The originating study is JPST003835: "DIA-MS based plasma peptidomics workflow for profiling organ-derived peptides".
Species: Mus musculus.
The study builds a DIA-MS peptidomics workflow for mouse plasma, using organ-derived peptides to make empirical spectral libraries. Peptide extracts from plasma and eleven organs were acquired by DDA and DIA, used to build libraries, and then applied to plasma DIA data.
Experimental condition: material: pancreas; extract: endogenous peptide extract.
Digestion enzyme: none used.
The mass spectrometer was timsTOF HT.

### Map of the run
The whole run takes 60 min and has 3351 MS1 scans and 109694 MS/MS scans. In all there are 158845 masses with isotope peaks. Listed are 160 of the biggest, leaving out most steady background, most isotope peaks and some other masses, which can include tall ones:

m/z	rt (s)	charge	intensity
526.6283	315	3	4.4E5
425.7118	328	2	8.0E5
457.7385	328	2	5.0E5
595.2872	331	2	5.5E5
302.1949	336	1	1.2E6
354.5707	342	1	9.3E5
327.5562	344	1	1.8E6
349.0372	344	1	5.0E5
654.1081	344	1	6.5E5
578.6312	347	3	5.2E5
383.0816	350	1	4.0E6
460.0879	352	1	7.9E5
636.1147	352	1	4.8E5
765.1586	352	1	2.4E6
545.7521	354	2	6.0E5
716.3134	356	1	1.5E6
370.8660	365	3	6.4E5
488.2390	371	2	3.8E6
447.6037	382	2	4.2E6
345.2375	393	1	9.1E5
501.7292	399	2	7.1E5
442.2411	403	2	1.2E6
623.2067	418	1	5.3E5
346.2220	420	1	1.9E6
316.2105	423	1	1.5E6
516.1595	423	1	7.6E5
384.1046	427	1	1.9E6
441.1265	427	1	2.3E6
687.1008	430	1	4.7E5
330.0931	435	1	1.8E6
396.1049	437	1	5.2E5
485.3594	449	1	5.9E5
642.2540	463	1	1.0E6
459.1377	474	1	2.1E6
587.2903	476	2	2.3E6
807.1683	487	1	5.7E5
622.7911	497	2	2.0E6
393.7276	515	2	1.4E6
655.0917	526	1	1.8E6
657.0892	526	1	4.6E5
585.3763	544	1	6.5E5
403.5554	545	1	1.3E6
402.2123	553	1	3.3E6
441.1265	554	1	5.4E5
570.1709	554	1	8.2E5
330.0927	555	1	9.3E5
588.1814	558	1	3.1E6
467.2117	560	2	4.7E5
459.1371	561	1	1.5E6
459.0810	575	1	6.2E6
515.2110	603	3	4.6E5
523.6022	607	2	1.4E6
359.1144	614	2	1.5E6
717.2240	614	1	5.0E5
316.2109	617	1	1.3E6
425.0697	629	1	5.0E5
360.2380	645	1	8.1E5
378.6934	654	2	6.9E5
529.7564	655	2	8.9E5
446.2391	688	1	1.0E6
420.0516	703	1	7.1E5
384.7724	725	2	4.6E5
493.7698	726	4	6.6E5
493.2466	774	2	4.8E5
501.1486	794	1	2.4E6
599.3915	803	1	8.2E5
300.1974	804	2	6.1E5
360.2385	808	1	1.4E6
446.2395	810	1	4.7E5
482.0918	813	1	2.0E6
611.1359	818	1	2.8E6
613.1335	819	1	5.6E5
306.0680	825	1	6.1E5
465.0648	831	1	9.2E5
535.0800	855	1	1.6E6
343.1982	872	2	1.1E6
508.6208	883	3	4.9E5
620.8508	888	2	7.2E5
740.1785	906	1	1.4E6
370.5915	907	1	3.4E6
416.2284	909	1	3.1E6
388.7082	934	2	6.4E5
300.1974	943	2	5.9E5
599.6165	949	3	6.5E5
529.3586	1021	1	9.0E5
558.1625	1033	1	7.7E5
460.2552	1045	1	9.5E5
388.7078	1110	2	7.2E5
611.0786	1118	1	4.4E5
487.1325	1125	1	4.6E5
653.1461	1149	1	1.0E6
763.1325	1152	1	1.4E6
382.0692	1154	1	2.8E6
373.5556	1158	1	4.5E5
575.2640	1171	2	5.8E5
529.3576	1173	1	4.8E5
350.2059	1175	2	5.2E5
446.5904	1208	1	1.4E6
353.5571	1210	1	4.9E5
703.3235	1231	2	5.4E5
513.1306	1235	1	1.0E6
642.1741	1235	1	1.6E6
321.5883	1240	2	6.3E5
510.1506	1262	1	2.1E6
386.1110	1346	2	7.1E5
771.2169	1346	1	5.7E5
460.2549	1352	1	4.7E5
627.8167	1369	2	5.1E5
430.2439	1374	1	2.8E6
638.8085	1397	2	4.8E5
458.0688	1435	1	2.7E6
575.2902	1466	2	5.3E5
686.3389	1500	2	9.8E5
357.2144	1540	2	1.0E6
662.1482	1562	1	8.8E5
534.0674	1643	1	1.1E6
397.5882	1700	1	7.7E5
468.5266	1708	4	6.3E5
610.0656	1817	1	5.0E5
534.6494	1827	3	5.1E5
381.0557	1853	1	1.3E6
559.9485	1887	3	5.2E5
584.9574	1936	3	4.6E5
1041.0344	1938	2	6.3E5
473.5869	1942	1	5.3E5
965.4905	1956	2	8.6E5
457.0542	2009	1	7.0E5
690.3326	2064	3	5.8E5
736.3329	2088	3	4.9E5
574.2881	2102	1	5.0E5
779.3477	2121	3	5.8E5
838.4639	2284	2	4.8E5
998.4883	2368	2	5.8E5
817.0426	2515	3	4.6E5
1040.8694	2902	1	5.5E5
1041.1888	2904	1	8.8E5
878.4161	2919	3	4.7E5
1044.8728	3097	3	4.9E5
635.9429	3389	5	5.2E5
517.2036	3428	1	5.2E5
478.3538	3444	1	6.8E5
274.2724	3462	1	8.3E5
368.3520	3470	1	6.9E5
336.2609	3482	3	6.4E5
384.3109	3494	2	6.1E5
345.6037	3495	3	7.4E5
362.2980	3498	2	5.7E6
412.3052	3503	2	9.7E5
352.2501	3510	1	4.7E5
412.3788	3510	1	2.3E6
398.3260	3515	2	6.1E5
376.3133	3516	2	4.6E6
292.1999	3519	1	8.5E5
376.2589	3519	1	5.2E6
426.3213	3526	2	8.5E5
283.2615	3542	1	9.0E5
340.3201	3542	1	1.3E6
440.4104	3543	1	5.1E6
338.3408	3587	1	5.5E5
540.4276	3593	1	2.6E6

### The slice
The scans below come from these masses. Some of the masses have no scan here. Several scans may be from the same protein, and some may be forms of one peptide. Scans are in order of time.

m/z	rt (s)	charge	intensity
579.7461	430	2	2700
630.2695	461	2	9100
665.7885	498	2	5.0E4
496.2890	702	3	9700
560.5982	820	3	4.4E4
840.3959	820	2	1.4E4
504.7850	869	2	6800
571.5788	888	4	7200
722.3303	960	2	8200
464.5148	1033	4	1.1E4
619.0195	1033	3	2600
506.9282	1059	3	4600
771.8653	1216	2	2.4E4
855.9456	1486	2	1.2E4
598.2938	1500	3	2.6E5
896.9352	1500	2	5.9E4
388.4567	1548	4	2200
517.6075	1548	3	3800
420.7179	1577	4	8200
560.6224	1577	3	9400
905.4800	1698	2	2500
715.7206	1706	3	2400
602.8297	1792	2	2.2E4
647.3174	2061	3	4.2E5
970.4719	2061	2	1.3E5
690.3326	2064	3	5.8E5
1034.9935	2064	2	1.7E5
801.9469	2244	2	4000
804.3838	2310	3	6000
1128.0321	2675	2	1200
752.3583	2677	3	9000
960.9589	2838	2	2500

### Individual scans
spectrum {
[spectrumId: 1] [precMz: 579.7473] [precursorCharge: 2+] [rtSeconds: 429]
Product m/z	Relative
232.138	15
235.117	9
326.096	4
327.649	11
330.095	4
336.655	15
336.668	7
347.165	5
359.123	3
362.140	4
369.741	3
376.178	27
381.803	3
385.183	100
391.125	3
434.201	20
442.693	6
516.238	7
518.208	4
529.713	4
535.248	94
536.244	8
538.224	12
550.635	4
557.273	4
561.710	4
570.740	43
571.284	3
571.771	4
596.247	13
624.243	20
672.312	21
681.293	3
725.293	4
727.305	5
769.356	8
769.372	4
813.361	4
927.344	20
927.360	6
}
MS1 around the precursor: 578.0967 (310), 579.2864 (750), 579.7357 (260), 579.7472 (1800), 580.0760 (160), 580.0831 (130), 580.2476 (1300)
Marked peaks:
ion	m/z
y2	232.14
int PH	235.12
y6-H2O^2	327.65
y6^2	336.66
y3	347.17
a3	362.14
y7-H2O^2	376.18
y7^2	385.18
y4	434.20
y8^2	442.69
y5	535.25
int PHTSD	538.22
precursor-H2O^2	570.74
a5	596.25
b5	624.24
y6	672.31
b6	725.29
y7	769.36
b8	927.34
ID: (pyro)-QYDPHTSDGR [99%]
From: Pancreatic alpha-amylase 2a5 (Amy2a5, P00688)

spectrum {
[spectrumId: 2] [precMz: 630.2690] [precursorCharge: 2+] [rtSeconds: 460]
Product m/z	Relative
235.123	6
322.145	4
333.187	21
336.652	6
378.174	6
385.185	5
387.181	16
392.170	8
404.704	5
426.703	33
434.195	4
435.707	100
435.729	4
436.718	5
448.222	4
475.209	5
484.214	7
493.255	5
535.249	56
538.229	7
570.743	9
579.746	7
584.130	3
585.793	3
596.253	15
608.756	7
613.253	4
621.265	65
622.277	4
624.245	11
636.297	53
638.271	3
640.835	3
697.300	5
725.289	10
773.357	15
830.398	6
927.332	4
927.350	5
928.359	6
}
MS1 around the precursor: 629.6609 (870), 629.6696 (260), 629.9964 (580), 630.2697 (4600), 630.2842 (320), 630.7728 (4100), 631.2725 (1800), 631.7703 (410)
Relative to scan 1, this peptide measures about 101.04 Da heavier. The peaks in common include scan 1's b5, b6 and b8. Shifted by that mass, divided by the ion's charge: scan 1's y2 to 333.19 (y3 here), y4 to 535.25 (y5 here), y5 to 636.30 (y6 here), y6 to 773.36 (y7 here), y6^2 to 387.18 (y7^2 here).
Marked peaks:
ion	m/z
y3	333.19
y7-H2O^2	378.17
y7^2	387.18
y8-H2O^2	426.70
y8^2	435.71
y4	448.22
y9-H2O^2	484.21
y5	535.25
int PHTSD	538.23
b10^2	570.74
precursor-H2O^2	621.27
b5	624.25
y6	636.30
a6	697.30
b6	725.29
y7	773.36
b8	927.35
ID: (pyro)-QYDPHTSDGRT [99%]
From: Pancreatic alpha-amylase 2a5 (Amy2a5, P00688)

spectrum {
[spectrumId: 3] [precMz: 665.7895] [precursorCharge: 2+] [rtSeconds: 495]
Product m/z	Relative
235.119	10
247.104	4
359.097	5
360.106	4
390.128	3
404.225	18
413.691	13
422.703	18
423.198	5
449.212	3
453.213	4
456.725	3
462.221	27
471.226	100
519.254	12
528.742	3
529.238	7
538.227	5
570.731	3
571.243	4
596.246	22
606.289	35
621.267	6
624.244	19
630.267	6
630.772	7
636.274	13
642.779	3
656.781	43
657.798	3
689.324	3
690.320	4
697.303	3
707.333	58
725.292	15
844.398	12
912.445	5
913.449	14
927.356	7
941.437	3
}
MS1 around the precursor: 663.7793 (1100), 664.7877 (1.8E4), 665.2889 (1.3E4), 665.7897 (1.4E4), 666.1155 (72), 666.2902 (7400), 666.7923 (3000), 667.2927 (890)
Against scan 2, the neutral mass is about 71.04 Da heavier. Recurring here: scan 2's b5, b6, b8 and b10^2. Moved by the same mass: that scan's y3 to 404.23 (y4 here), y4 to 519.25 (y5 here), y5 to 606.29 (y6 here), y6 to 707.33 (y7 here), y7 to 844.40 (y8 here).
Marked peaks:
ion	m/z
int PH	235.12
a2	247.10
b3	390.13
y4	404.23
y8-H2O^2	413.69
y8^2	422.70
int PHTS	423.20
y9-H2O^2	462.22
y9^2	471.23
y5	519.25
y10^2	528.74
int PHTSD	538.23
b10^2	570.73
a5	596.25
y6	606.29
b11^2	621.27
b5	624.24
precursor-H2O^2	656.78
y7-H2O	689.32
y7	707.33
b6	725.29
y8	844.40
b8	927.36
y9	941.44
ID: (pyro)-QYDPHTSDGRTA [99%]
From: Pancreatic alpha-amylase 2a5 (Amy2a5, P00688)

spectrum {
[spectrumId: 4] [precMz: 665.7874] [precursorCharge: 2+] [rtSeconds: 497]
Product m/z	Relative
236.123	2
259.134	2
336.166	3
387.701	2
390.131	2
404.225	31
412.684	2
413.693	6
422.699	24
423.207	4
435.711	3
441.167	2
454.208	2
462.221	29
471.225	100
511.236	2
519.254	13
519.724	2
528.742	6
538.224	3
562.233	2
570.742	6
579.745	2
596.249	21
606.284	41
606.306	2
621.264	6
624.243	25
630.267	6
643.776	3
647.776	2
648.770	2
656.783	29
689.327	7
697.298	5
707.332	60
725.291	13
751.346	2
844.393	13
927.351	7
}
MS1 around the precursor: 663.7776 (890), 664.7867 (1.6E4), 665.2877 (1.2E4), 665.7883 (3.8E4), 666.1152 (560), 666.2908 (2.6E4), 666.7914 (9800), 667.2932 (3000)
The same precursor as scan 3 and at about the same time. Shared peaks include scan 3's y4, y5, y6, y7, y8, y8^2, y9^2 and y10^2.
Marked peaks:
ion	m/z
int PHT	336.17
b3	390.13
y4	404.23
y8-H2O^2	413.69
y8^2	422.70
y9-H2O^2	462.22
y9^2	471.23
y5	519.25
y10^2	528.74
int PHTSD	538.22
b10-NH3^2	562.23
b10^2	570.74
a5	596.25
y6	606.28
b11^2	621.26
b5	624.24
precursor-H2O^2	656.78
y7-H2O	689.33
a6	697.30
y7	707.33
b6	725.29
y8	844.39
b8	927.35
ID: (pyro)-QYDPHTSDGRTA [99%]
From: Pancreatic alpha-amylase 2a5 (Amy2a5, P00688)

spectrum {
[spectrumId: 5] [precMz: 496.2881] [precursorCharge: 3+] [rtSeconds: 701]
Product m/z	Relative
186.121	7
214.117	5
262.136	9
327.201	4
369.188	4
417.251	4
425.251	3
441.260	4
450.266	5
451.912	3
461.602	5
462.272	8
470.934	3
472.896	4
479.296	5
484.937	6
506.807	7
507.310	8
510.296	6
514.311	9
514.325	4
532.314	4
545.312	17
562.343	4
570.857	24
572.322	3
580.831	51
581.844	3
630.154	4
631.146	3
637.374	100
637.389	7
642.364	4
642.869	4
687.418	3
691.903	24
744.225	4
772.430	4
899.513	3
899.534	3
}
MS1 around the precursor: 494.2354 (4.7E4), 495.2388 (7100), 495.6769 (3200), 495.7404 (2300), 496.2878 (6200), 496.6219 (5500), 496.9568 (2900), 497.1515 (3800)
Marked peaks:
ion	m/z
a2	186.12
b2	214.12
y2	262.14
b3	327.20
y12^3	425.25
y5	532.31
y10^2	545.31
y11-NH3^2	572.32
y11^2	580.83
y12^2	637.37
ID: NVLAAMRKAAAKKD [90%]
From: Large ribosomal subunit protein eL36 (Rpl36, P47964)

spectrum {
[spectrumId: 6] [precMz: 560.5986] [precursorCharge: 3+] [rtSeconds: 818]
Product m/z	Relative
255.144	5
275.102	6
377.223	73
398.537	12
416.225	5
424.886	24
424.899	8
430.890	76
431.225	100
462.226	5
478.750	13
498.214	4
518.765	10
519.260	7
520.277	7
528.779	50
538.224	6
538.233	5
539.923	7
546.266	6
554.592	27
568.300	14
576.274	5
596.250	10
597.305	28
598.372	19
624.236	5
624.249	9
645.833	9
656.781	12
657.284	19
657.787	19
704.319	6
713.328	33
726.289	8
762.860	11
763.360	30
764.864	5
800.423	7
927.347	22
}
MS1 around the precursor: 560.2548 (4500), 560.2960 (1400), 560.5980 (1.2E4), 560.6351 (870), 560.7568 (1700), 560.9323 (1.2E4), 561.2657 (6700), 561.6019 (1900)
Against scan 3, this peptide measures about 349.21 Da heavier. The peaks in common include scan 3's b5 and b8. Shifted by that mass, divided by the ion's charge: scan 3's y8^2 to 597.31 (y11^2 here), y9^2 to 645.83 (y12^2 here).
Marked peaks:
ion	m/z
y2	255.14
b2	275.10
y7^2	377.22
y12^3	430.89
y12^3 isotope	431.23
y10^2	528.78
int PHTSD	538.22
precursor-H2O^3	554.59
a5	596.25
y11^2	597.31
b5	624.24
y12^2	645.83
b12^2	656.78
b12^2 isotope	657.28
b12^2 2nd isotope	657.79
b13-H2O^2	704.32
b13^2	713.33
b14^2	762.86
b8	927.35
ID: (pyro)-QYDPHTSDGRTAIVH [99%]
From: Pancreatic alpha-amylase 2a5 (Amy2a5, P00688)

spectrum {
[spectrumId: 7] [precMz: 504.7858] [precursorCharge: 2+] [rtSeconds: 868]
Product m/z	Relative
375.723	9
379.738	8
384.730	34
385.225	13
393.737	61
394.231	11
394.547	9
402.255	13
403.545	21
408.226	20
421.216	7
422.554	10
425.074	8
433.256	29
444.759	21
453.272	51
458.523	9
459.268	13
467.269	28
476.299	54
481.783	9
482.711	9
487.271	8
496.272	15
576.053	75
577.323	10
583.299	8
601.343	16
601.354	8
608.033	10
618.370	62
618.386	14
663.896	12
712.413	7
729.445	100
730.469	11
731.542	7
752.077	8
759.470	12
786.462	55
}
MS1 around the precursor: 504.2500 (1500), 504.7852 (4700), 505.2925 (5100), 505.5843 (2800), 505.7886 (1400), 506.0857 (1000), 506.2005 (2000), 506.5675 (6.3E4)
Marked peaks:
ion	m/z
b7-H2O^2	384.73
b7-NH3^2	385.23
b7^2	393.74
y4	408.23
b3	433.26
b8^2	467.27
b4-NH3	487.27
precursor-NH3^2	496.27
b5	601.34
b6-NH3	712.41
b6	729.45
b7	786.46
ID: RYLAPKGFG [80%]
From: Pancreatic alpha-amylase 2a5 (Amy2a5, P00688), if the peptide is right

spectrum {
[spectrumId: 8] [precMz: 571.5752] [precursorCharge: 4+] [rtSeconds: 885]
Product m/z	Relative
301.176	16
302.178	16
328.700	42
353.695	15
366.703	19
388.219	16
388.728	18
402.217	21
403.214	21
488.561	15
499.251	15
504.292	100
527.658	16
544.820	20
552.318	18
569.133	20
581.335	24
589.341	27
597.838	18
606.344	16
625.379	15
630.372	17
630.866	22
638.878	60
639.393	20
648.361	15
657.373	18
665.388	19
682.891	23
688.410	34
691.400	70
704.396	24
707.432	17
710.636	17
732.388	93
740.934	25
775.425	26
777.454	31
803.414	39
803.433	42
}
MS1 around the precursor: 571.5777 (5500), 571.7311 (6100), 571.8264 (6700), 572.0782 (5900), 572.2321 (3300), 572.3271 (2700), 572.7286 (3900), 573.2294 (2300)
Marked peaks:
ion	m/z
b5^2	301.18
b6^2	366.70
b7^2	402.22
b4	504.29
y11-NH3^2	597.84
y11^2	606.34
y18^3	648.36
y13-NH3^2	682.89
y13^2	691.40
a6	704.40
b6	732.39
y14^2	740.93
a7	775.43
b7	803.41
ID: ALRYPMAVGLNKGHKVTKNVS [90%]
From: Large ribosomal subunit protein eL36 (Rpl36, P47964)

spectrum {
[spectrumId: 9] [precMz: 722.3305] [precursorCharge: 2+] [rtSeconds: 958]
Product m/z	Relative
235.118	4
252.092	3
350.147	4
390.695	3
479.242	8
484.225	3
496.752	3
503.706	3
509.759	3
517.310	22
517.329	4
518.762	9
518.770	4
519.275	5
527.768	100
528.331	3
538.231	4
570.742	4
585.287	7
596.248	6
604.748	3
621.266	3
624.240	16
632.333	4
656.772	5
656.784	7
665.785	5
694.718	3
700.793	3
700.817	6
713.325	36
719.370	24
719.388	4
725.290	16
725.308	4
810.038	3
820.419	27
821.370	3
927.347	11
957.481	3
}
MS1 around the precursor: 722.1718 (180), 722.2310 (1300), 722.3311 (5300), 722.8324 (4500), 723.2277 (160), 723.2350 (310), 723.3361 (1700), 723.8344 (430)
Against scan 3, this peptide measures about 113.08 Da heavier. Recurring here: that scan's b5, b6, b8, b10^2 and b11^2. Moved by the same mass: scan 3's y4 to 517.31 (y5 here), y5 to 632.33 (y6 here), y6 to 719.37 (y7 here), y7 to 820.42 (y8 here), y8 to 957.48 (y9 here).
Marked peaks:
ion	m/z
int PH	235.12
int DPH	350.15
y9^2	479.24
y5	517.31
y10-H2O^2	518.76
y10^2	527.77
int PHTSD	538.23
b10^2	570.74
y11^2	585.29
a5	596.25
b11^2	621.27
b5	624.24
y6	632.33
b12^2	656.78
precursor-H2O^2	713.33
y7	719.37
b6	725.29
y8	820.42
b8	927.35
y9	957.48
ID: (pyro)-QYDPHTSDGRTAI [99%]
From: Pancreatic alpha-amylase 2a5 (Amy2a5, P00688)

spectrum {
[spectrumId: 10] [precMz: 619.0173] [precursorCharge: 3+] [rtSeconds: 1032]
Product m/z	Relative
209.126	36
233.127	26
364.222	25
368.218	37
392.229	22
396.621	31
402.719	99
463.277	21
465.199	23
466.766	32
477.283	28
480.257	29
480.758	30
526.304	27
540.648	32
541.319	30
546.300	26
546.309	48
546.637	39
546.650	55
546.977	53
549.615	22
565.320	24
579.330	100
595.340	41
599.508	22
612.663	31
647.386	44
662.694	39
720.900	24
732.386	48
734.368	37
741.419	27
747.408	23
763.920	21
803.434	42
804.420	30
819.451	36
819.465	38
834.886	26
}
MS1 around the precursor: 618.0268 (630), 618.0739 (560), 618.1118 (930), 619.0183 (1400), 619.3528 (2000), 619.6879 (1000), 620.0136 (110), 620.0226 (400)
Compared with scan 8, this peptide measures about 428.24 Da lighter. Shared peaks include scan 8's b6. Moved by the same mass, divided by the ion's charge: scan 8's y11^2 to 392.23 (y7^2 here), y13^2 to 477.28 (y9^2 here).
Marked peaks:
ion	m/z
y7^2	392.23
y9^2	477.28
b9^2	480.26
b9^2 isotope	480.76
y5	541.32
y16^3	595.34
b6	732.39
b7	803.43
ID: ALRYPMAVGLNKGHKVT [90%]
From: Large ribosomal subunit protein eL36 (Rpl36, P47964)

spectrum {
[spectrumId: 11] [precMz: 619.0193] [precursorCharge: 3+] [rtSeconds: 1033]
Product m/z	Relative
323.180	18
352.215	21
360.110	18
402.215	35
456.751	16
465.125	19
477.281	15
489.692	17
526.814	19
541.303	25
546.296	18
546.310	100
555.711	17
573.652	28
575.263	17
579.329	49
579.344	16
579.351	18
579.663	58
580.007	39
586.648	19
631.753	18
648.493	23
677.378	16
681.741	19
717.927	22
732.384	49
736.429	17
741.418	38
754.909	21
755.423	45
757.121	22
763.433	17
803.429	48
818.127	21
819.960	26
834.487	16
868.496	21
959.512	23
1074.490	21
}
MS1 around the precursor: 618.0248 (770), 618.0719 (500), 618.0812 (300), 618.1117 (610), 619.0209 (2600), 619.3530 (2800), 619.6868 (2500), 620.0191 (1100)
Same precursor as scan 10 and at about the same time. The peaks in common include that scan's b6, b7 and y9^2.
Marked peaks:
ion	m/z
int KGH	323.18
b7^2	402.22
y9^2	477.28
y10^2	526.81
y5	541.30
b13-H2O^2	677.38
b6	732.38
b14^2	754.91
b7	803.43
b16^2	868.50
b9	959.51
ID: ALRYPMAVGLNKGHKVT [90%]
From: Large ribosomal subunit protein eL36 (Rpl36, P47964)

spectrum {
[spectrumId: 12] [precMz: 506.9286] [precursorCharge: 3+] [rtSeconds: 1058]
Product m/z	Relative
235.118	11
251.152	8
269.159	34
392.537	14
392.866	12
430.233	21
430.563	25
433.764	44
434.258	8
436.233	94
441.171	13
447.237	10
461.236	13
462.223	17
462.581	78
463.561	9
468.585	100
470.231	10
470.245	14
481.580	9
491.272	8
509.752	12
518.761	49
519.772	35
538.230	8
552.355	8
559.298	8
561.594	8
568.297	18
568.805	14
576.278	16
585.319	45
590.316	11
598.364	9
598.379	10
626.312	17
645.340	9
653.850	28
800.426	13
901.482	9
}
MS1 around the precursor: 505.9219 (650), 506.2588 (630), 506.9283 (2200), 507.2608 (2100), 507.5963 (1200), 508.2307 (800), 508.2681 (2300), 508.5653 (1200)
Marked peaks:
ion	m/z
y2-H2O	251.15
y2	269.16
y8^2	433.76
y12^3	436.23
int HTSD	441.17
y13^3	468.59
y9^2	491.27
b5	538.23
y5	552.36
b11^2	576.28
y11^2	585.32
y12-NH3^2	645.34
y12^2	653.85
ID: DPHTSDGRTAIVHL [99%]
From: Pancreatic alpha-amylase 2a5 (Amy2a5, P00688)

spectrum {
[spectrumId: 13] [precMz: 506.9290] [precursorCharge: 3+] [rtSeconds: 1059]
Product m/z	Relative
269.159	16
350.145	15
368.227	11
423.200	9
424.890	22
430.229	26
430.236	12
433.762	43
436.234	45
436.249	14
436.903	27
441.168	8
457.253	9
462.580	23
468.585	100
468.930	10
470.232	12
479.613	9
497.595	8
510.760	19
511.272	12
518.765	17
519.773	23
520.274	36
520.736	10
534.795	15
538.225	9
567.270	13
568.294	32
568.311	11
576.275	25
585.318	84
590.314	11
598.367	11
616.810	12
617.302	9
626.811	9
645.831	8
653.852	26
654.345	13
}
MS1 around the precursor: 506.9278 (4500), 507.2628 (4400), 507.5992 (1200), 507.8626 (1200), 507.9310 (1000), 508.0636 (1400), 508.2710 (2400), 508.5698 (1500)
Same precursor as scan 12 and at about the same time. Recurring here: scan 12's b5, b11^2, y2, y8^2, y11^2, y12^2, y12^3 and y13^3.
Marked peaks:
ion	m/z
y2	269.16
b3	350.15
y3	368.23
int PHTS	423.20
y8^2	433.76
y12^3	436.23
y13^3	468.59
y10^2	534.80
b5	538.23
b11-H2O^2	567.27
b11^2	576.28
y11^2	585.32
b12-H2O^2	616.81
b12-NH3^2	617.30
y12^2	653.85
ID: DPHTSDGRTAIVHL [99%]
From: Pancreatic alpha-amylase 2a5 (Amy2a5, P00688)

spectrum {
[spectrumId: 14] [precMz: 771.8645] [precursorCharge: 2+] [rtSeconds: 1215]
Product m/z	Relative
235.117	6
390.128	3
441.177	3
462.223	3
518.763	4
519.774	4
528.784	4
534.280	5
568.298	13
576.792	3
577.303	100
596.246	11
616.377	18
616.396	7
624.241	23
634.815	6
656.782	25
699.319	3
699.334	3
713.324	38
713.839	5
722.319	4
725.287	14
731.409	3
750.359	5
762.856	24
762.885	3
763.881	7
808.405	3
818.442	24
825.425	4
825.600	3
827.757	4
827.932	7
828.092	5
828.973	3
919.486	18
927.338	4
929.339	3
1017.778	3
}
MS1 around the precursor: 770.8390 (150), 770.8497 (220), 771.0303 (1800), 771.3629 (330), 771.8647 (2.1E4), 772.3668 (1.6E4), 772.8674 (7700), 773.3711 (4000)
Against scan 9, this peptide measures about 99.07 Da heavier. Recurring here: that scan's b5, b6 and b12^2. Moved by the same mass, divided by the ion's charge: that scan's y5 to 616.38 (y6 here), y6 to 731.41 (y7 here), y7 to 818.44 (y8 here), y8 to 919.49 (y9 here), y10^2 to 577.30 (y11^2 here).
Marked peaks:
ion	m/z
b3	390.13
int HTSD	441.18
y10-H2O^2	519.77
y11-H2O^2	568.30
y11^2	577.30
a5	596.25
y6	616.38
b5	624.24
y12^2	634.82
b12^2	656.78
b13^2	713.32
b6	725.29
y7	731.41
precursor-H2O^2	762.86
y8	818.44
y9	919.49
ID: (pyro)-QYDPHTSDGRTAIV [99%]
From: Pancreatic alpha-amylase 2a5 (Amy2a5, P00688)

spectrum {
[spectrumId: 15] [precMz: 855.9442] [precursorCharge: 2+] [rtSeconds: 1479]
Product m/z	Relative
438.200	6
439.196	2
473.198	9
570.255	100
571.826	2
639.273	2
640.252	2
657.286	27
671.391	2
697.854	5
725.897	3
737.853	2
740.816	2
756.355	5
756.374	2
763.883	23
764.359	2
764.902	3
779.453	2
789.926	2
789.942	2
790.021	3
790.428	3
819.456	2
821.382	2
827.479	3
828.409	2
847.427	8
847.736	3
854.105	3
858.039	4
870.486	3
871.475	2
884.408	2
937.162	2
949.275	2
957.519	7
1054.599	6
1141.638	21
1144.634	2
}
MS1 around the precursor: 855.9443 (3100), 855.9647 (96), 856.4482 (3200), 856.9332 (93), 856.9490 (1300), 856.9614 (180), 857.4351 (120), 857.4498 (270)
Marked peaks:
ion	m/z
int PPNE	438.20
y4	473.20
y5	570.26
y6-H2O	639.27
y6-NH3	640.25
y6	657.29
b7	671.39
y7	756.36
y15^2	763.88
b16^2	789.93
b16^2 isotope	790.43
b9	827.48
precursor-NH3^2	847.43
y8	884.41
b11	1054.60
b12	1141.64
ID: LAPKGFGGVQVSPPNEN [99%]
From: Pancreatic alpha-amylase 2a5 (Amy2a5, P00688)

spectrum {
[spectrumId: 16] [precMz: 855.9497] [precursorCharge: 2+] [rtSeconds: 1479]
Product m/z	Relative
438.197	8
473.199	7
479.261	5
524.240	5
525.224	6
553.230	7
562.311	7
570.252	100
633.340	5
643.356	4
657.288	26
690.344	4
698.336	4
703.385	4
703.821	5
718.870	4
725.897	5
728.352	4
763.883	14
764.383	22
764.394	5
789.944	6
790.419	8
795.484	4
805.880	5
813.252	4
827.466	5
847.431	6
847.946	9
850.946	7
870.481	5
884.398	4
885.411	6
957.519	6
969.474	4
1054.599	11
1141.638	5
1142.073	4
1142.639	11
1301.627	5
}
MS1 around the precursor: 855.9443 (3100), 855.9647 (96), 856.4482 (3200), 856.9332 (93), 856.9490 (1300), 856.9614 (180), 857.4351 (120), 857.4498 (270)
The same precursor as scan 15 and at about the same time. Recurring here: that scan's b9, b11, b12, y4, y5, y6, y8 and y15^2.
Marked peaks:
ion	m/z
int PPNE	438.20
y4	473.20
y5-NH3	553.23
b12-H2O^2	562.31
y5	570.25
y6	657.29
y15^2	763.88
y15^2 isotope	764.38
b9	827.47
precursor-NH3^2	847.43
y8	884.40
b11	1054.60
b12	1141.64
y13	1301.63
ID: LAPKGFGGVQVSPPNEN [90%]
From: Pancreatic alpha-amylase 2a5 (Amy2a5, P00688)

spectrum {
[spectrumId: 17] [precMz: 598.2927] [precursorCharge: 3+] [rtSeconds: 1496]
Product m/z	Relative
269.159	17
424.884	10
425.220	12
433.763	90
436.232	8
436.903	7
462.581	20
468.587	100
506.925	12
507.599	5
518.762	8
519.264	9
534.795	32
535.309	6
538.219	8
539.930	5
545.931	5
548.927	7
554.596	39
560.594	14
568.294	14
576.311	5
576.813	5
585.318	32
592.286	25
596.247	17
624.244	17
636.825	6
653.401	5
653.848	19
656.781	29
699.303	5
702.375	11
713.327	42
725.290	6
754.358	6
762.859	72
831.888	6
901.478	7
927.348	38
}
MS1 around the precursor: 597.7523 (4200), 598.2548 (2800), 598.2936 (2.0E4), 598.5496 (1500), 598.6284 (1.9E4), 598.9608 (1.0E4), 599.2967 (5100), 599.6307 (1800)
Against scan 6, the neutral mass is about 113.08 Da heavier. Recurring here: scan 6's b5, b8, b12^2, b13^2 and b14^2. Moved by the same mass, divided by the ion's charge: that scan's y7^2 to 433.76 (y8^2 here), y10^2 to 585.32 (y11^2 here), y11^2 to 653.85 (y12^2 here), y12^2 to 702.38 (y13^2 here), y12^3 to 468.59 (y13^3 here).
Marked peaks:
ion	m/z
y2	269.16
y8^2	433.76
y13^3	468.59
y14^3	506.93
y10^2	534.80
y11-H2O^2	576.31
y11-H2O^2 isotope	576.81
y11^2	585.32
precursor-H2O^3	592.29
a5	596.25
b5	624.24
y6	653.40
y12^2	653.85
b12^2	656.78
y13^2	702.38
b13^2	713.33
b6	725.29
b14^2	762.86
b8	927.35
ID: (pyro)-QYDPHTSDGRTAIVHL [99%]
From: Pancreatic alpha-amylase 2a5 (Amy2a5, P00688)

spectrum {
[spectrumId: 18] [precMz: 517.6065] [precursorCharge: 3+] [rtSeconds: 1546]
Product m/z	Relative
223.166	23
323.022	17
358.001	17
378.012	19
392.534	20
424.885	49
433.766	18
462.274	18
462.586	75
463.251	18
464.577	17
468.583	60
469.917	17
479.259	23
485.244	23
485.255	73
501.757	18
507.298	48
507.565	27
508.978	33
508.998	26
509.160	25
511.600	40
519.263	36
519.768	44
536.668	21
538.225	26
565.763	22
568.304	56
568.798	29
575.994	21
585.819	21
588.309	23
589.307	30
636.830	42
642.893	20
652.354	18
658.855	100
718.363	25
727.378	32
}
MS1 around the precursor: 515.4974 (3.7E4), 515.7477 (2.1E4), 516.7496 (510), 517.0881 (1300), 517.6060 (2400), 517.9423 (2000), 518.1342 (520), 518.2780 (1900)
Marked peaks:
ion	m/z
y13^3	485.26
y9^2	507.30
precursor-H2O^3	511.60
b5	538.23
b11^2	568.30
b12^2	636.83
y12^2	658.86
y13-H2O^2	718.36
y13^2	727.38
ID: PHTSDGRTAIVHLF [90%]
From: Pancreatic alpha-amylase 2a5 (Amy2a5, P00688)

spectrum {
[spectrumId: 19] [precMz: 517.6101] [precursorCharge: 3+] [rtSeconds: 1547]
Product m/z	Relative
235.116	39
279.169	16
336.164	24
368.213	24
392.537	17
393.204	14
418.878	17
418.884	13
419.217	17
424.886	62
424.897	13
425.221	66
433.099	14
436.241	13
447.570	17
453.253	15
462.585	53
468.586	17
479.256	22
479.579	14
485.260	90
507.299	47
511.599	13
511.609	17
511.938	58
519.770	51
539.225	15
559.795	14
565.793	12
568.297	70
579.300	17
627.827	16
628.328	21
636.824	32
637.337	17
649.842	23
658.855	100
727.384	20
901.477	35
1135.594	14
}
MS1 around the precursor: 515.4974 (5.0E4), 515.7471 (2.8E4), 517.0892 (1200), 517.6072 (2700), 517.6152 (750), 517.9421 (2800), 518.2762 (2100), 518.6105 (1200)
The same precursor as scan 18 and at about the same time. Shared peaks include that scan's b11^2, b12^2, y9^2, y12^2, y13^2 and y13^3.
Marked peaks:
ion	m/z
b2	235.12
y2	279.17
b3	336.16
y13^3	485.26
y9^2	507.30
precursor-H2O^3	511.60
precursor-NH3^3	511.94
b11^2	568.30
b12-H2O^2	627.83
b12-H2O^2 isotope	628.33
b12^2	636.82
y12-H2O^2	649.84
y12^2	658.86
y13^2	727.38
b11	1135.59
ID: PHTSDGRTAIVHLF [90%]
From: Pancreatic alpha-amylase 2a5 (Amy2a5, P00688)

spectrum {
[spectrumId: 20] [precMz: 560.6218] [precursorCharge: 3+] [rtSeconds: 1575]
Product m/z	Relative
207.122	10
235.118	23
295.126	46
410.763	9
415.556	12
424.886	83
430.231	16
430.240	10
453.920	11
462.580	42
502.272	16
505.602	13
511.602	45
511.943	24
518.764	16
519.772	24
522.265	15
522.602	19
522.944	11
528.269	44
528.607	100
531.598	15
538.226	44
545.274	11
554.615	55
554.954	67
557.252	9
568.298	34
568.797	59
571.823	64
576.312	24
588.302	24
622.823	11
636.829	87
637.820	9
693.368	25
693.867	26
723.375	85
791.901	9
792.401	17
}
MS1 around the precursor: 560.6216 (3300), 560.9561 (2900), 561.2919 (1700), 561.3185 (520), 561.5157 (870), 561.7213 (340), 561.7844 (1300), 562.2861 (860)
Against scan 19, the neutral mass is about 129.04 Da heavier. The peaks in common include that scan's b2, b11^2 and b12^2. Moved by the same mass, divided by the ion's charge: scan 19's y9^2 to 571.82 (y10^2 here), y12^2 to 723.38 (y13^2 here), y13^2 to 791.90 (y14^2 here), y13^3 to 528.27 (y14^3 here).
Marked peaks:
ion	m/z
a2	207.12
b2	235.12
y2	295.13
b10^2	518.76
y14^3	528.27
b5	538.23
y4	545.27
precursor-H2O^3	554.62
precursor-NH3^3	554.95
b11^2	568.30
y10^2	571.82
b12^2	636.83
b13^2	693.37
b13^2 isotope	693.87
y13^2	723.38
y14^2	791.90
y14^2 isotope	792.40
ID: PHTSDGRTAIVHLFE [99%]
From: Pancreatic alpha-amylase 2a5 (Amy2a5, P00688)

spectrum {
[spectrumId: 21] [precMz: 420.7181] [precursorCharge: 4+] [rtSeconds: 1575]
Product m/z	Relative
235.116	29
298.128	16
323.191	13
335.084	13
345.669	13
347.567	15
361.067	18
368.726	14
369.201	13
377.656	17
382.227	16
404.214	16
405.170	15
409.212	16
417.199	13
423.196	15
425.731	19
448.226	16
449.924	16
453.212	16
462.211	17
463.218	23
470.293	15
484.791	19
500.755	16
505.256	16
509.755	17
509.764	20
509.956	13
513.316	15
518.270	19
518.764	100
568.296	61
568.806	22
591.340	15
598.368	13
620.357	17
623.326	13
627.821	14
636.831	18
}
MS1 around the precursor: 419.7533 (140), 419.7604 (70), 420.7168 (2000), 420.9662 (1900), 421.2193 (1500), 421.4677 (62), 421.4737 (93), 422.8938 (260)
The same neutral mass as scan 20, in a different charge state and at about the same time. The peaks in common include that scan's b2, b10^2, b11^2 and b12^2.
Marked peaks:
ion	m/z
b2	235.12
b6^2	298.13
b4	423.20
b9-H2O^2	453.21
b10-H2O^2	509.76
b10^2	518.76
b11^2	568.30
b12-H2O^2	627.82
b12^2	636.83
ID: PHTSDGRTAIVHLFE [90%]
From: Pancreatic alpha-amylase 2a5 (Amy2a5, P00688)

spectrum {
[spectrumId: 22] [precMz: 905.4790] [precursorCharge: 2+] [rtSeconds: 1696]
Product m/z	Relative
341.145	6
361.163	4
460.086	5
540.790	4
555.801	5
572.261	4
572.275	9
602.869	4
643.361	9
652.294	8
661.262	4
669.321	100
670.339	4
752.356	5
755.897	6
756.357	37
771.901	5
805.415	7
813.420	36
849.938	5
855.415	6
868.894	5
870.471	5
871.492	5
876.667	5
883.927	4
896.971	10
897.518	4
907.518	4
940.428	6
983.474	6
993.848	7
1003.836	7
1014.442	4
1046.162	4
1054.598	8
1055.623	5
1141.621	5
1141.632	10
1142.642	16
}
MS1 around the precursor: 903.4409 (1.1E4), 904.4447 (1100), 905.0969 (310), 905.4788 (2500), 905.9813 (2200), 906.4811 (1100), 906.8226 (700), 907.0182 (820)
Compared with scan 16, the neutral mass is about 99.06 Da heavier. Shared peaks include scan 16's b11 and b12. Moved by the same mass, divided by the ion's charge: that scan's y4 to 572.26 (y5 here), y5 to 669.32 (y6 here), y6 to 756.36 (y7 here), y8 to 983.47 (y9 here), y15^2 to 813.42 (y16^2 here).
Marked peaks:
ion	m/z
int PNE	341.15
y5	572.26
y6-NH3	652.29
y6	669.32
y15-H2O^2	755.90
y7	756.36
y16^2	813.42
y8	855.42
precursor-NH3^2	896.97
y9	983.47
b11	1054.60
b12	1141.63
ID: LAPKGFGGVQVSPPNENV [90%]
From: Pancreatic alpha-amylase 2a5 (Amy2a5, P00688)

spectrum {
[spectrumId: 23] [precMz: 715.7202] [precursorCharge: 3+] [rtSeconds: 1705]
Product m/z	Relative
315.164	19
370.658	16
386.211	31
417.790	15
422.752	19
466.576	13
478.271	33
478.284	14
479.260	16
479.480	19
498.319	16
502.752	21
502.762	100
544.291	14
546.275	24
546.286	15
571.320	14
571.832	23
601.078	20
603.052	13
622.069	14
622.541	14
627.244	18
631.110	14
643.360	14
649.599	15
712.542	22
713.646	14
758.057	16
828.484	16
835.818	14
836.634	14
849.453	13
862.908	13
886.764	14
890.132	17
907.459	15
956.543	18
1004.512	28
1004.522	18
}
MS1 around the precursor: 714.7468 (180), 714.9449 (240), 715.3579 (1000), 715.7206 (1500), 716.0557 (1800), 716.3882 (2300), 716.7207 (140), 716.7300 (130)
Marked peaks:
ion	m/z
int QVS	315.16
b10^2	478.27
y9^2	502.76
y10^2	546.28
b12^2	571.32
y8	907.46
y9	1004.51
ID: LAPKGFGGVQVSPPNENVVVH [60%]
From: Pancreatic alpha-amylase 2a5 (Amy2a5, P00688), if the peptide is right

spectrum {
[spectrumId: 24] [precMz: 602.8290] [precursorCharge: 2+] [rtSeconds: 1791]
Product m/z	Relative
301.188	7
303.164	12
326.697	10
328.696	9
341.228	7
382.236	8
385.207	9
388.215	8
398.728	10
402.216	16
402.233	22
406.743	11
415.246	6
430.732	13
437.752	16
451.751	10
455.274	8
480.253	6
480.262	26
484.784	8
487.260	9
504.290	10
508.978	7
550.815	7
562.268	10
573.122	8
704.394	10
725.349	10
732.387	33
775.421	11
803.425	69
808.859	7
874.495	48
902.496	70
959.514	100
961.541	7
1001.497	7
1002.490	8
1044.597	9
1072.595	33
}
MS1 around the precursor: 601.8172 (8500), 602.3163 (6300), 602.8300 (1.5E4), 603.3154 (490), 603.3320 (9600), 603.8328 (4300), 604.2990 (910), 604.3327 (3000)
Relative to scan 10, this peptide measures about 650.39 Da lighter. Recurring here: that scan's b6, b7 and b9^2.
Marked peaks:
ion	m/z
y3	303.16
b3	341.23
y4-NH3	385.21
b7^2	402.22
y4	402.23
b8^2	451.75
b9^2	480.26
b4-NH3	487.26
b4	504.29
a6	704.39
b6	732.39
b7	803.43
a8	874.50
b8	902.50
b9	959.51
a10	1044.60
b10	1072.60
ID: ALRYPMAVGLN [99%]
From: Large ribosomal subunit protein eL36 (Rpl36, P47964)

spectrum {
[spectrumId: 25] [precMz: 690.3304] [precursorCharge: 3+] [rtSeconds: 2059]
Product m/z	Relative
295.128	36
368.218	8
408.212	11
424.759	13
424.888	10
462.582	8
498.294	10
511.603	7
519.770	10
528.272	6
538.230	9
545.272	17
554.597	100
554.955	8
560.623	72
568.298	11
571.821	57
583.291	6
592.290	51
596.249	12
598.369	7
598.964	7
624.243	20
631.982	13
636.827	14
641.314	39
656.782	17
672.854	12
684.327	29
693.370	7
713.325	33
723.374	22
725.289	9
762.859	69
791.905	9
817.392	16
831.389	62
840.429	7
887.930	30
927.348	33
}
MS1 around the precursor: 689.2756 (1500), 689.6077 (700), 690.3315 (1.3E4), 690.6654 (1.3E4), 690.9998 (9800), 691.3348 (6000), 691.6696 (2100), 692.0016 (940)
Against scan 17, the neutral mass is about 276.11 Da heavier. Recurring here: that scan's b5, b6, b8, b12^2, b13^2 and b14^2. Moved by the same mass, divided by the ion's charge: scan 17's y2 to 545.27 (y4 here), y8^2 to 571.82 (y10^2 here), y10^2 to 672.85 (y12^2 here), y11^2 to 723.37 (y13^2 here), y12^2 to 791.91 (y14^2 here).
Marked peaks:
ion	m/z
y2	295.13
y3	408.21
int PHTSD	538.23
y4	545.27
y15^3	560.62
y10^2	571.82
a5	596.25
y16^3	598.96
b5	624.24
b12^2	656.78
y12^2	672.85
precursor-H2O^3	684.33
b13^2	713.33
y13^2	723.37
b6	725.29
b14^2	762.86
y14^2	791.91
b15^2	831.39
y15^2	840.43
b16^2	887.93
b8	927.35
ID: (pyro)-QYDPHTSDGRTAIVHLFE [99%]
From: Pancreatic alpha-amylase 2a5 (Amy2a5, P00688)

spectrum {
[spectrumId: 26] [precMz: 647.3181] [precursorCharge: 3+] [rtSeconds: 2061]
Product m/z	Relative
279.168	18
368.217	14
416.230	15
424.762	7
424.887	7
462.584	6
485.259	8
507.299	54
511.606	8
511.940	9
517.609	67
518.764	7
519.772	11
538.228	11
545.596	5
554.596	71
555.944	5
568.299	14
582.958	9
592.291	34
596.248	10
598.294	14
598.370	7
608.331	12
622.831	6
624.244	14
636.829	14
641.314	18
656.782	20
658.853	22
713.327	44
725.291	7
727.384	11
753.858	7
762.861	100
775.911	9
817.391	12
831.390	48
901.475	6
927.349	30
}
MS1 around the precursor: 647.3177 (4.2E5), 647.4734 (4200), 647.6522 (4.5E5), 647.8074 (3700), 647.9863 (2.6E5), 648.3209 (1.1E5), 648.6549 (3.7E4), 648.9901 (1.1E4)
Compared with scan 25, the neutral mass is about 129.04 Da lighter. Recurring here: that scan's b5, b6, b8, b12^2, b13^2, b14^2 and b15^2. Moved by the same mass, divided by the ion's charge: scan 25's y3 to 279.17 (y2 here), y4 to 416.23 (y3 here), y10^2 to 507.30 (y9^2 here), y12^2 to 608.33 (y11^2 here), y13^2 to 658.85 (y12^2 here).
Marked peaks:
ion	m/z
y2	279.17
y3	416.23
y9^2	507.30
y14^3	517.61
int PHTSD	538.23
a5	596.25
y11^2	608.33
b5	624.24
precursor-H2O^3	641.31
b12^2	656.78
y12^2	658.85
b13^2	713.33
b6	725.29
y13^2	727.38
b14-H2O^2	753.86
b14^2	762.86
y14^2	775.91
b15^2	831.39
b8	927.35
ID: (pyro)-QYDPHTSDGRTAIVHLF [99%]
From: Pancreatic alpha-amylase 2a5 (Amy2a5, P00688)

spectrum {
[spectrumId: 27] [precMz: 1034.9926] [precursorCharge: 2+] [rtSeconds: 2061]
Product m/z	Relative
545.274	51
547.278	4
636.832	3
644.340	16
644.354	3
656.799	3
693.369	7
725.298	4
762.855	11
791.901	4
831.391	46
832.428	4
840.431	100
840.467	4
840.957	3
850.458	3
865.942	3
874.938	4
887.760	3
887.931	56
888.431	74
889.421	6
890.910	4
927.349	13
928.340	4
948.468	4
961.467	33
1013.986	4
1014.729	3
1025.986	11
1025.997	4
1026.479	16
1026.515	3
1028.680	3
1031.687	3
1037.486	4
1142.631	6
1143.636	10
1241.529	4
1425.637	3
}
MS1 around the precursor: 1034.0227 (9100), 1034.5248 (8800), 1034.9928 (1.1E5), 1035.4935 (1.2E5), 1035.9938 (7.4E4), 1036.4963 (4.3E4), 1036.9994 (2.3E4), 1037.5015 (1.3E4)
Same neutral mass as scan 25, in a different charge state and at about the same time. Shared peaks include scan 25's b6, b8, b14^2, b15^2, b16^2, y4, y14^2 and y15^2.
Marked peaks:
ion	m/z
y4	545.27
y5	644.34
b6	725.30
b14^2	762.86
y14^2	791.90
b15^2	831.39
y15^2	840.43
b16^2	887.93
b16^2 isotope	888.43
y16-NH3^2	889.42
b8	927.35
b17^2	961.47
precursor-H2O^2	1025.99
precursor-NH3^2	1026.48
y10	1142.63
b11	1241.53
b13	1425.64
ID: (pyro)-QYDPHTSDGRTAIVHLFE [99%]
From: Pancreatic alpha-amylase 2a5 (Amy2a5, P00688)

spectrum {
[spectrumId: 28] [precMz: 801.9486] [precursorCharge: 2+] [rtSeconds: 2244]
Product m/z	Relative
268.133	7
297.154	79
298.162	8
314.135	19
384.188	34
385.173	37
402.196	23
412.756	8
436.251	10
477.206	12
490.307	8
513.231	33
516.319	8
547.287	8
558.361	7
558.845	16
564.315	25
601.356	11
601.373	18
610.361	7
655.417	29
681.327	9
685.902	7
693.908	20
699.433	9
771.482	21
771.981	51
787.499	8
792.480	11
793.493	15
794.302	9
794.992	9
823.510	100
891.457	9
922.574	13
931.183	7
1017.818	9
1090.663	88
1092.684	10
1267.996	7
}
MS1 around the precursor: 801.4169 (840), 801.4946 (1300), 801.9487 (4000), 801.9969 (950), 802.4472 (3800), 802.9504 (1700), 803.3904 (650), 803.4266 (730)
Marked peaks:
ion	m/z
int PAQ	297.15
b3	314.14
int SPAQ	384.19
b4	385.17
b5	513.23
y5	558.36
int PAQPAV	564.32
y12-NH3^2	601.36
y6	655.42
b7	681.33
y14^2	693.91
y8	823.51
y9	922.57
y11	1090.66
ID: (ac)-SSPAQPAVPAPLANLK [99%]
From: Aldehyde dehydrogenase, cytosolic 1 (Aldh1a7, O35945)

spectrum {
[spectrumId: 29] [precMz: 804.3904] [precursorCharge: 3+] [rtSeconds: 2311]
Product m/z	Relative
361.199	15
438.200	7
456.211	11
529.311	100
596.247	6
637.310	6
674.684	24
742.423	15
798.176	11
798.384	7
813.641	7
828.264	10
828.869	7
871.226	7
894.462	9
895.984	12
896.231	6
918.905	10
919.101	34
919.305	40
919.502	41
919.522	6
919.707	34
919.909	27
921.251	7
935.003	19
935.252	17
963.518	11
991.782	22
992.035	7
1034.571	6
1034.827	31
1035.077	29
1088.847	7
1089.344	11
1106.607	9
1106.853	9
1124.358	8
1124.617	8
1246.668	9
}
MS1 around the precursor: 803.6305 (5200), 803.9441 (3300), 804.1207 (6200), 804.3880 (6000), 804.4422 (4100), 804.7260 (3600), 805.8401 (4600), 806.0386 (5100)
Compared with scan 25, the neutral mass is about 342.18 Da heavier. Shifted by that mass, divided by the ion's charge: scan 25's y2 to 637.31 (y4 here), y13^2 to 894.46 (y15^2 here), y15^3 to 674.68 (y17^3 here).
Marked peaks:
ion	m/z
y2	361.20
y4	637.31
y17^3	674.68
precursor-H2O^3	798.38
y15^2	894.46
ID: (pyro)-QYDPHTSDGRTAIVHLFEWR [60%]
From: Pancreatic alpha-amylase 2a5 (Amy2a5, P00688), if the peptide is right

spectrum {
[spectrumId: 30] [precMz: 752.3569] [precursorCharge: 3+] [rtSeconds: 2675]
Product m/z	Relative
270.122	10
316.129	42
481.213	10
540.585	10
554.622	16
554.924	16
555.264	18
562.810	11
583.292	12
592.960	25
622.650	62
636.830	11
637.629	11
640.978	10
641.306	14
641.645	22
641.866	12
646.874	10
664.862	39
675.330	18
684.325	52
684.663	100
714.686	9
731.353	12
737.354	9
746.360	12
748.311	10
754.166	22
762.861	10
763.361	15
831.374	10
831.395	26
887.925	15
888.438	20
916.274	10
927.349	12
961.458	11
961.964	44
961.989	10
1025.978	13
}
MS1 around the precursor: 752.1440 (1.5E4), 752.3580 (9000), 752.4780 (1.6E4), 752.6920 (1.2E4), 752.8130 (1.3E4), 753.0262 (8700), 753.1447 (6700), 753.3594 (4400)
Compared with scan 27, the neutral mass is about 186.08 Da heavier. The peaks in common include scan 27's b8, b14^2, b15^2, b16^2 and b17^2. Moved by the same mass: scan 27's y4 to 731.35 (y5 here).
Marked peaks:
ion	m/z
y2-H2O	316.13
y3	481.21
y16^3	622.65
y11^2	664.86
y5	731.35
precursor-H2O^3	746.36
b14^2	762.86
b14^2 isotope	763.36
b15^2	831.40
b16^2	887.93
b8	927.35
b17^2	961.46
b18^2	1025.98
ID: (pyro)-QYDPHTSDGRTAIVHLFEW [90%]
From: Pancreatic alpha-amylase 2a5 (Amy2a5, P00688)

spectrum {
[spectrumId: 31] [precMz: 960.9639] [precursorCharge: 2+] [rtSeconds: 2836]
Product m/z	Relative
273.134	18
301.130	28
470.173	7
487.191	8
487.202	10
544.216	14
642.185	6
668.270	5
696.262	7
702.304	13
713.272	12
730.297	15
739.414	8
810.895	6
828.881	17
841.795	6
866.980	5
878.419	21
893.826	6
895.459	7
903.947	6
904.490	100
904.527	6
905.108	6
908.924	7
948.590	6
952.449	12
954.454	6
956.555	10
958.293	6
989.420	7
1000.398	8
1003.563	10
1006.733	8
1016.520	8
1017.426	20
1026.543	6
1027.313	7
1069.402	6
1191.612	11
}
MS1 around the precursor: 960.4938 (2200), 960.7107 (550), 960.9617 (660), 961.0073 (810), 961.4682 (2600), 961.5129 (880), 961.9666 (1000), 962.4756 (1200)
Marked peaks:
ion	m/z
a2	273.13
b2	301.13
b4-NH3	470.17
b4	487.19
b5	544.22
a6	702.30
b6-NH3	713.27
b6	730.30
y15^2	810.90
b15^2	828.88
b16^2	878.42
y16^2	903.95
y8	904.49
precursor-NH3^2	952.45
b9-NH3	1000.40
y9	1003.56
b9	1017.43
y11	1191.61
ID: NWGEGWGMVPSDRALVF [99%]
From: a variant or close relative of Pancreatic alpha-amylase 2a5 (Amy2a5, P00688)

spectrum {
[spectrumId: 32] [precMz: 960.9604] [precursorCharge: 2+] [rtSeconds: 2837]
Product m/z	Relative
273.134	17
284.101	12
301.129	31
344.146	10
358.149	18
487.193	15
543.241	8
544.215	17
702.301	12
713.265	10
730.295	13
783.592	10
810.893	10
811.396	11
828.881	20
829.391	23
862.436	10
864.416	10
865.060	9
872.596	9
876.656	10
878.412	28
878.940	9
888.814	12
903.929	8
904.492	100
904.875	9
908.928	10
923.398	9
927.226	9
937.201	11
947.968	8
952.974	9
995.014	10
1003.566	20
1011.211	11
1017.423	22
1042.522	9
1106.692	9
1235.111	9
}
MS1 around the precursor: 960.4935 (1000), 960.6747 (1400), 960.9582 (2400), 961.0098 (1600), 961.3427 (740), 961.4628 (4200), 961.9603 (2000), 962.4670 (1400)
The same precursor as scan 31 and at about the same time. The peaks in common include that scan's b6, b9, b15^2, b16^2, y8, y9, y15^2 and y16^2.
Marked peaks:
ion	m/z
a2	273.13
b2-NH3	284.10
b2	301.13
b3	358.15
b4	487.19
b5	544.22
a6	702.30
b6-NH3	713.27
b6	730.30
y15^2	810.89
y15^2 isotope	811.40
b15^2	828.88
b16^2	878.41
y16^2	903.93
y8	904.49
y9	1003.57
b9	1017.42
ID: NWGEGWGMVPSDRALVF [99%]
From: a variant or close relative of Pancreatic alpha-amylase 2a5 (Amy2a5, P00688)

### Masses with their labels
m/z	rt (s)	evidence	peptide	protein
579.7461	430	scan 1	(pyro)-QYDPHTSDGR	Amy2a5
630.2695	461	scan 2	(pyro)-QYDPHTSDGRT	Amy2a5
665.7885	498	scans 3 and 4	(pyro)-QYDPHTSDGRTA	Amy2a5
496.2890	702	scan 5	NVLAAMRKAAAKKD	Rpl36
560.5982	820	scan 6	(pyro)-QYDPHTSDGRTAIVH	Amy2a5
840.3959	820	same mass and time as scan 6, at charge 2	(pyro)-QYDPHTSDGRTAIVH	Amy2a5
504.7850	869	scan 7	RYLAPKGFG (uncertain)	Amy2a5, if the peptide is right
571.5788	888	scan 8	ALRYPMAVGLNKGHKVTKNVS	Rpl36
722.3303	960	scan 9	(pyro)-QYDPHTSDGRTAI	Amy2a5
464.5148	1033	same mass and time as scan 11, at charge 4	ALRYPMAVGLNKGHKVT	Rpl36
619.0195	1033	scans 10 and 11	ALRYPMAVGLNKGHKVT	Rpl36
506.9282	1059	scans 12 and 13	DPHTSDGRTAIVHL	Amy2a5
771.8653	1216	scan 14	(pyro)-QYDPHTSDGRTAIV	Amy2a5
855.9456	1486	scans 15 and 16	LAPKGFGGVQVSPPNEN	Amy2a5
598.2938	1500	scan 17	(pyro)-QYDPHTSDGRTAIVHL	Amy2a5
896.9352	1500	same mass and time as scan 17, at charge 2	(pyro)-QYDPHTSDGRTAIVHL	Amy2a5
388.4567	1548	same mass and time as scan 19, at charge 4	PHTSDGRTAIVHLF	Amy2a5
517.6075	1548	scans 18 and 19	PHTSDGRTAIVHLF	Amy2a5
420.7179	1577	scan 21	PHTSDGRTAIVHLFE	Amy2a5
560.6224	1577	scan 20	PHTSDGRTAIVHLFE	Amy2a5
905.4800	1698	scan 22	LAPKGFGGVQVSPPNENV	Amy2a5
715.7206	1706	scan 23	LAPKGFGGVQVSPPNENVVVH (uncertain)	Amy2a5, if the peptide is right
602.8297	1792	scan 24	ALRYPMAVGLN	Rpl36
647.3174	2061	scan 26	(pyro)-QYDPHTSDGRTAIVHLF	Amy2a5
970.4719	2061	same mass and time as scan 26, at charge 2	(pyro)-QYDPHTSDGRTAIVHLF	Amy2a5
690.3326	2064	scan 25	(pyro)-QYDPHTSDGRTAIVHLFE	Amy2a5
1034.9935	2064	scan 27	(pyro)-QYDPHTSDGRTAIVHLFE	Amy2a5
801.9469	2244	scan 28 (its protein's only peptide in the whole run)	(ac)-SSPAQPAVPAPLANLK	Aldh1a7 (rests on one peptide)
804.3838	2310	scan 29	(pyro)-QYDPHTSDGRTAIVHLFEWR (uncertain)	Amy2a5, if the peptide is right
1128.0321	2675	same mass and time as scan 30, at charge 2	(pyro)-QYDPHTSDGRTAIVHLFEW	Amy2a5
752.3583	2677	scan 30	(pyro)-QYDPHTSDGRTAIVHLFEW	Amy2a5
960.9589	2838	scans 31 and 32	NWGEGWGMVPSDRALVF	a variant or close relative of Amy2a5

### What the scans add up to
- Scans 1, 2, 3, 4, 6, 9, 12, 13, 14, 15, 16, 17, 18, 19, 20, 21, 22, 25, 26, 27, 30, 31 and 32: 16 peptides of Pancreatic alpha-amylase 2a5 (Amy2a5, P00688) or of its close relatives. Scans 7, 23 and 29 may belong here too.
- Scans 5, 8, 10, 11 and 24: 4 peptides of Large ribosomal subunit protein eL36 (Rpl36, P47964). These scans cover residues 2-22 and 92-105 of its 105 residues.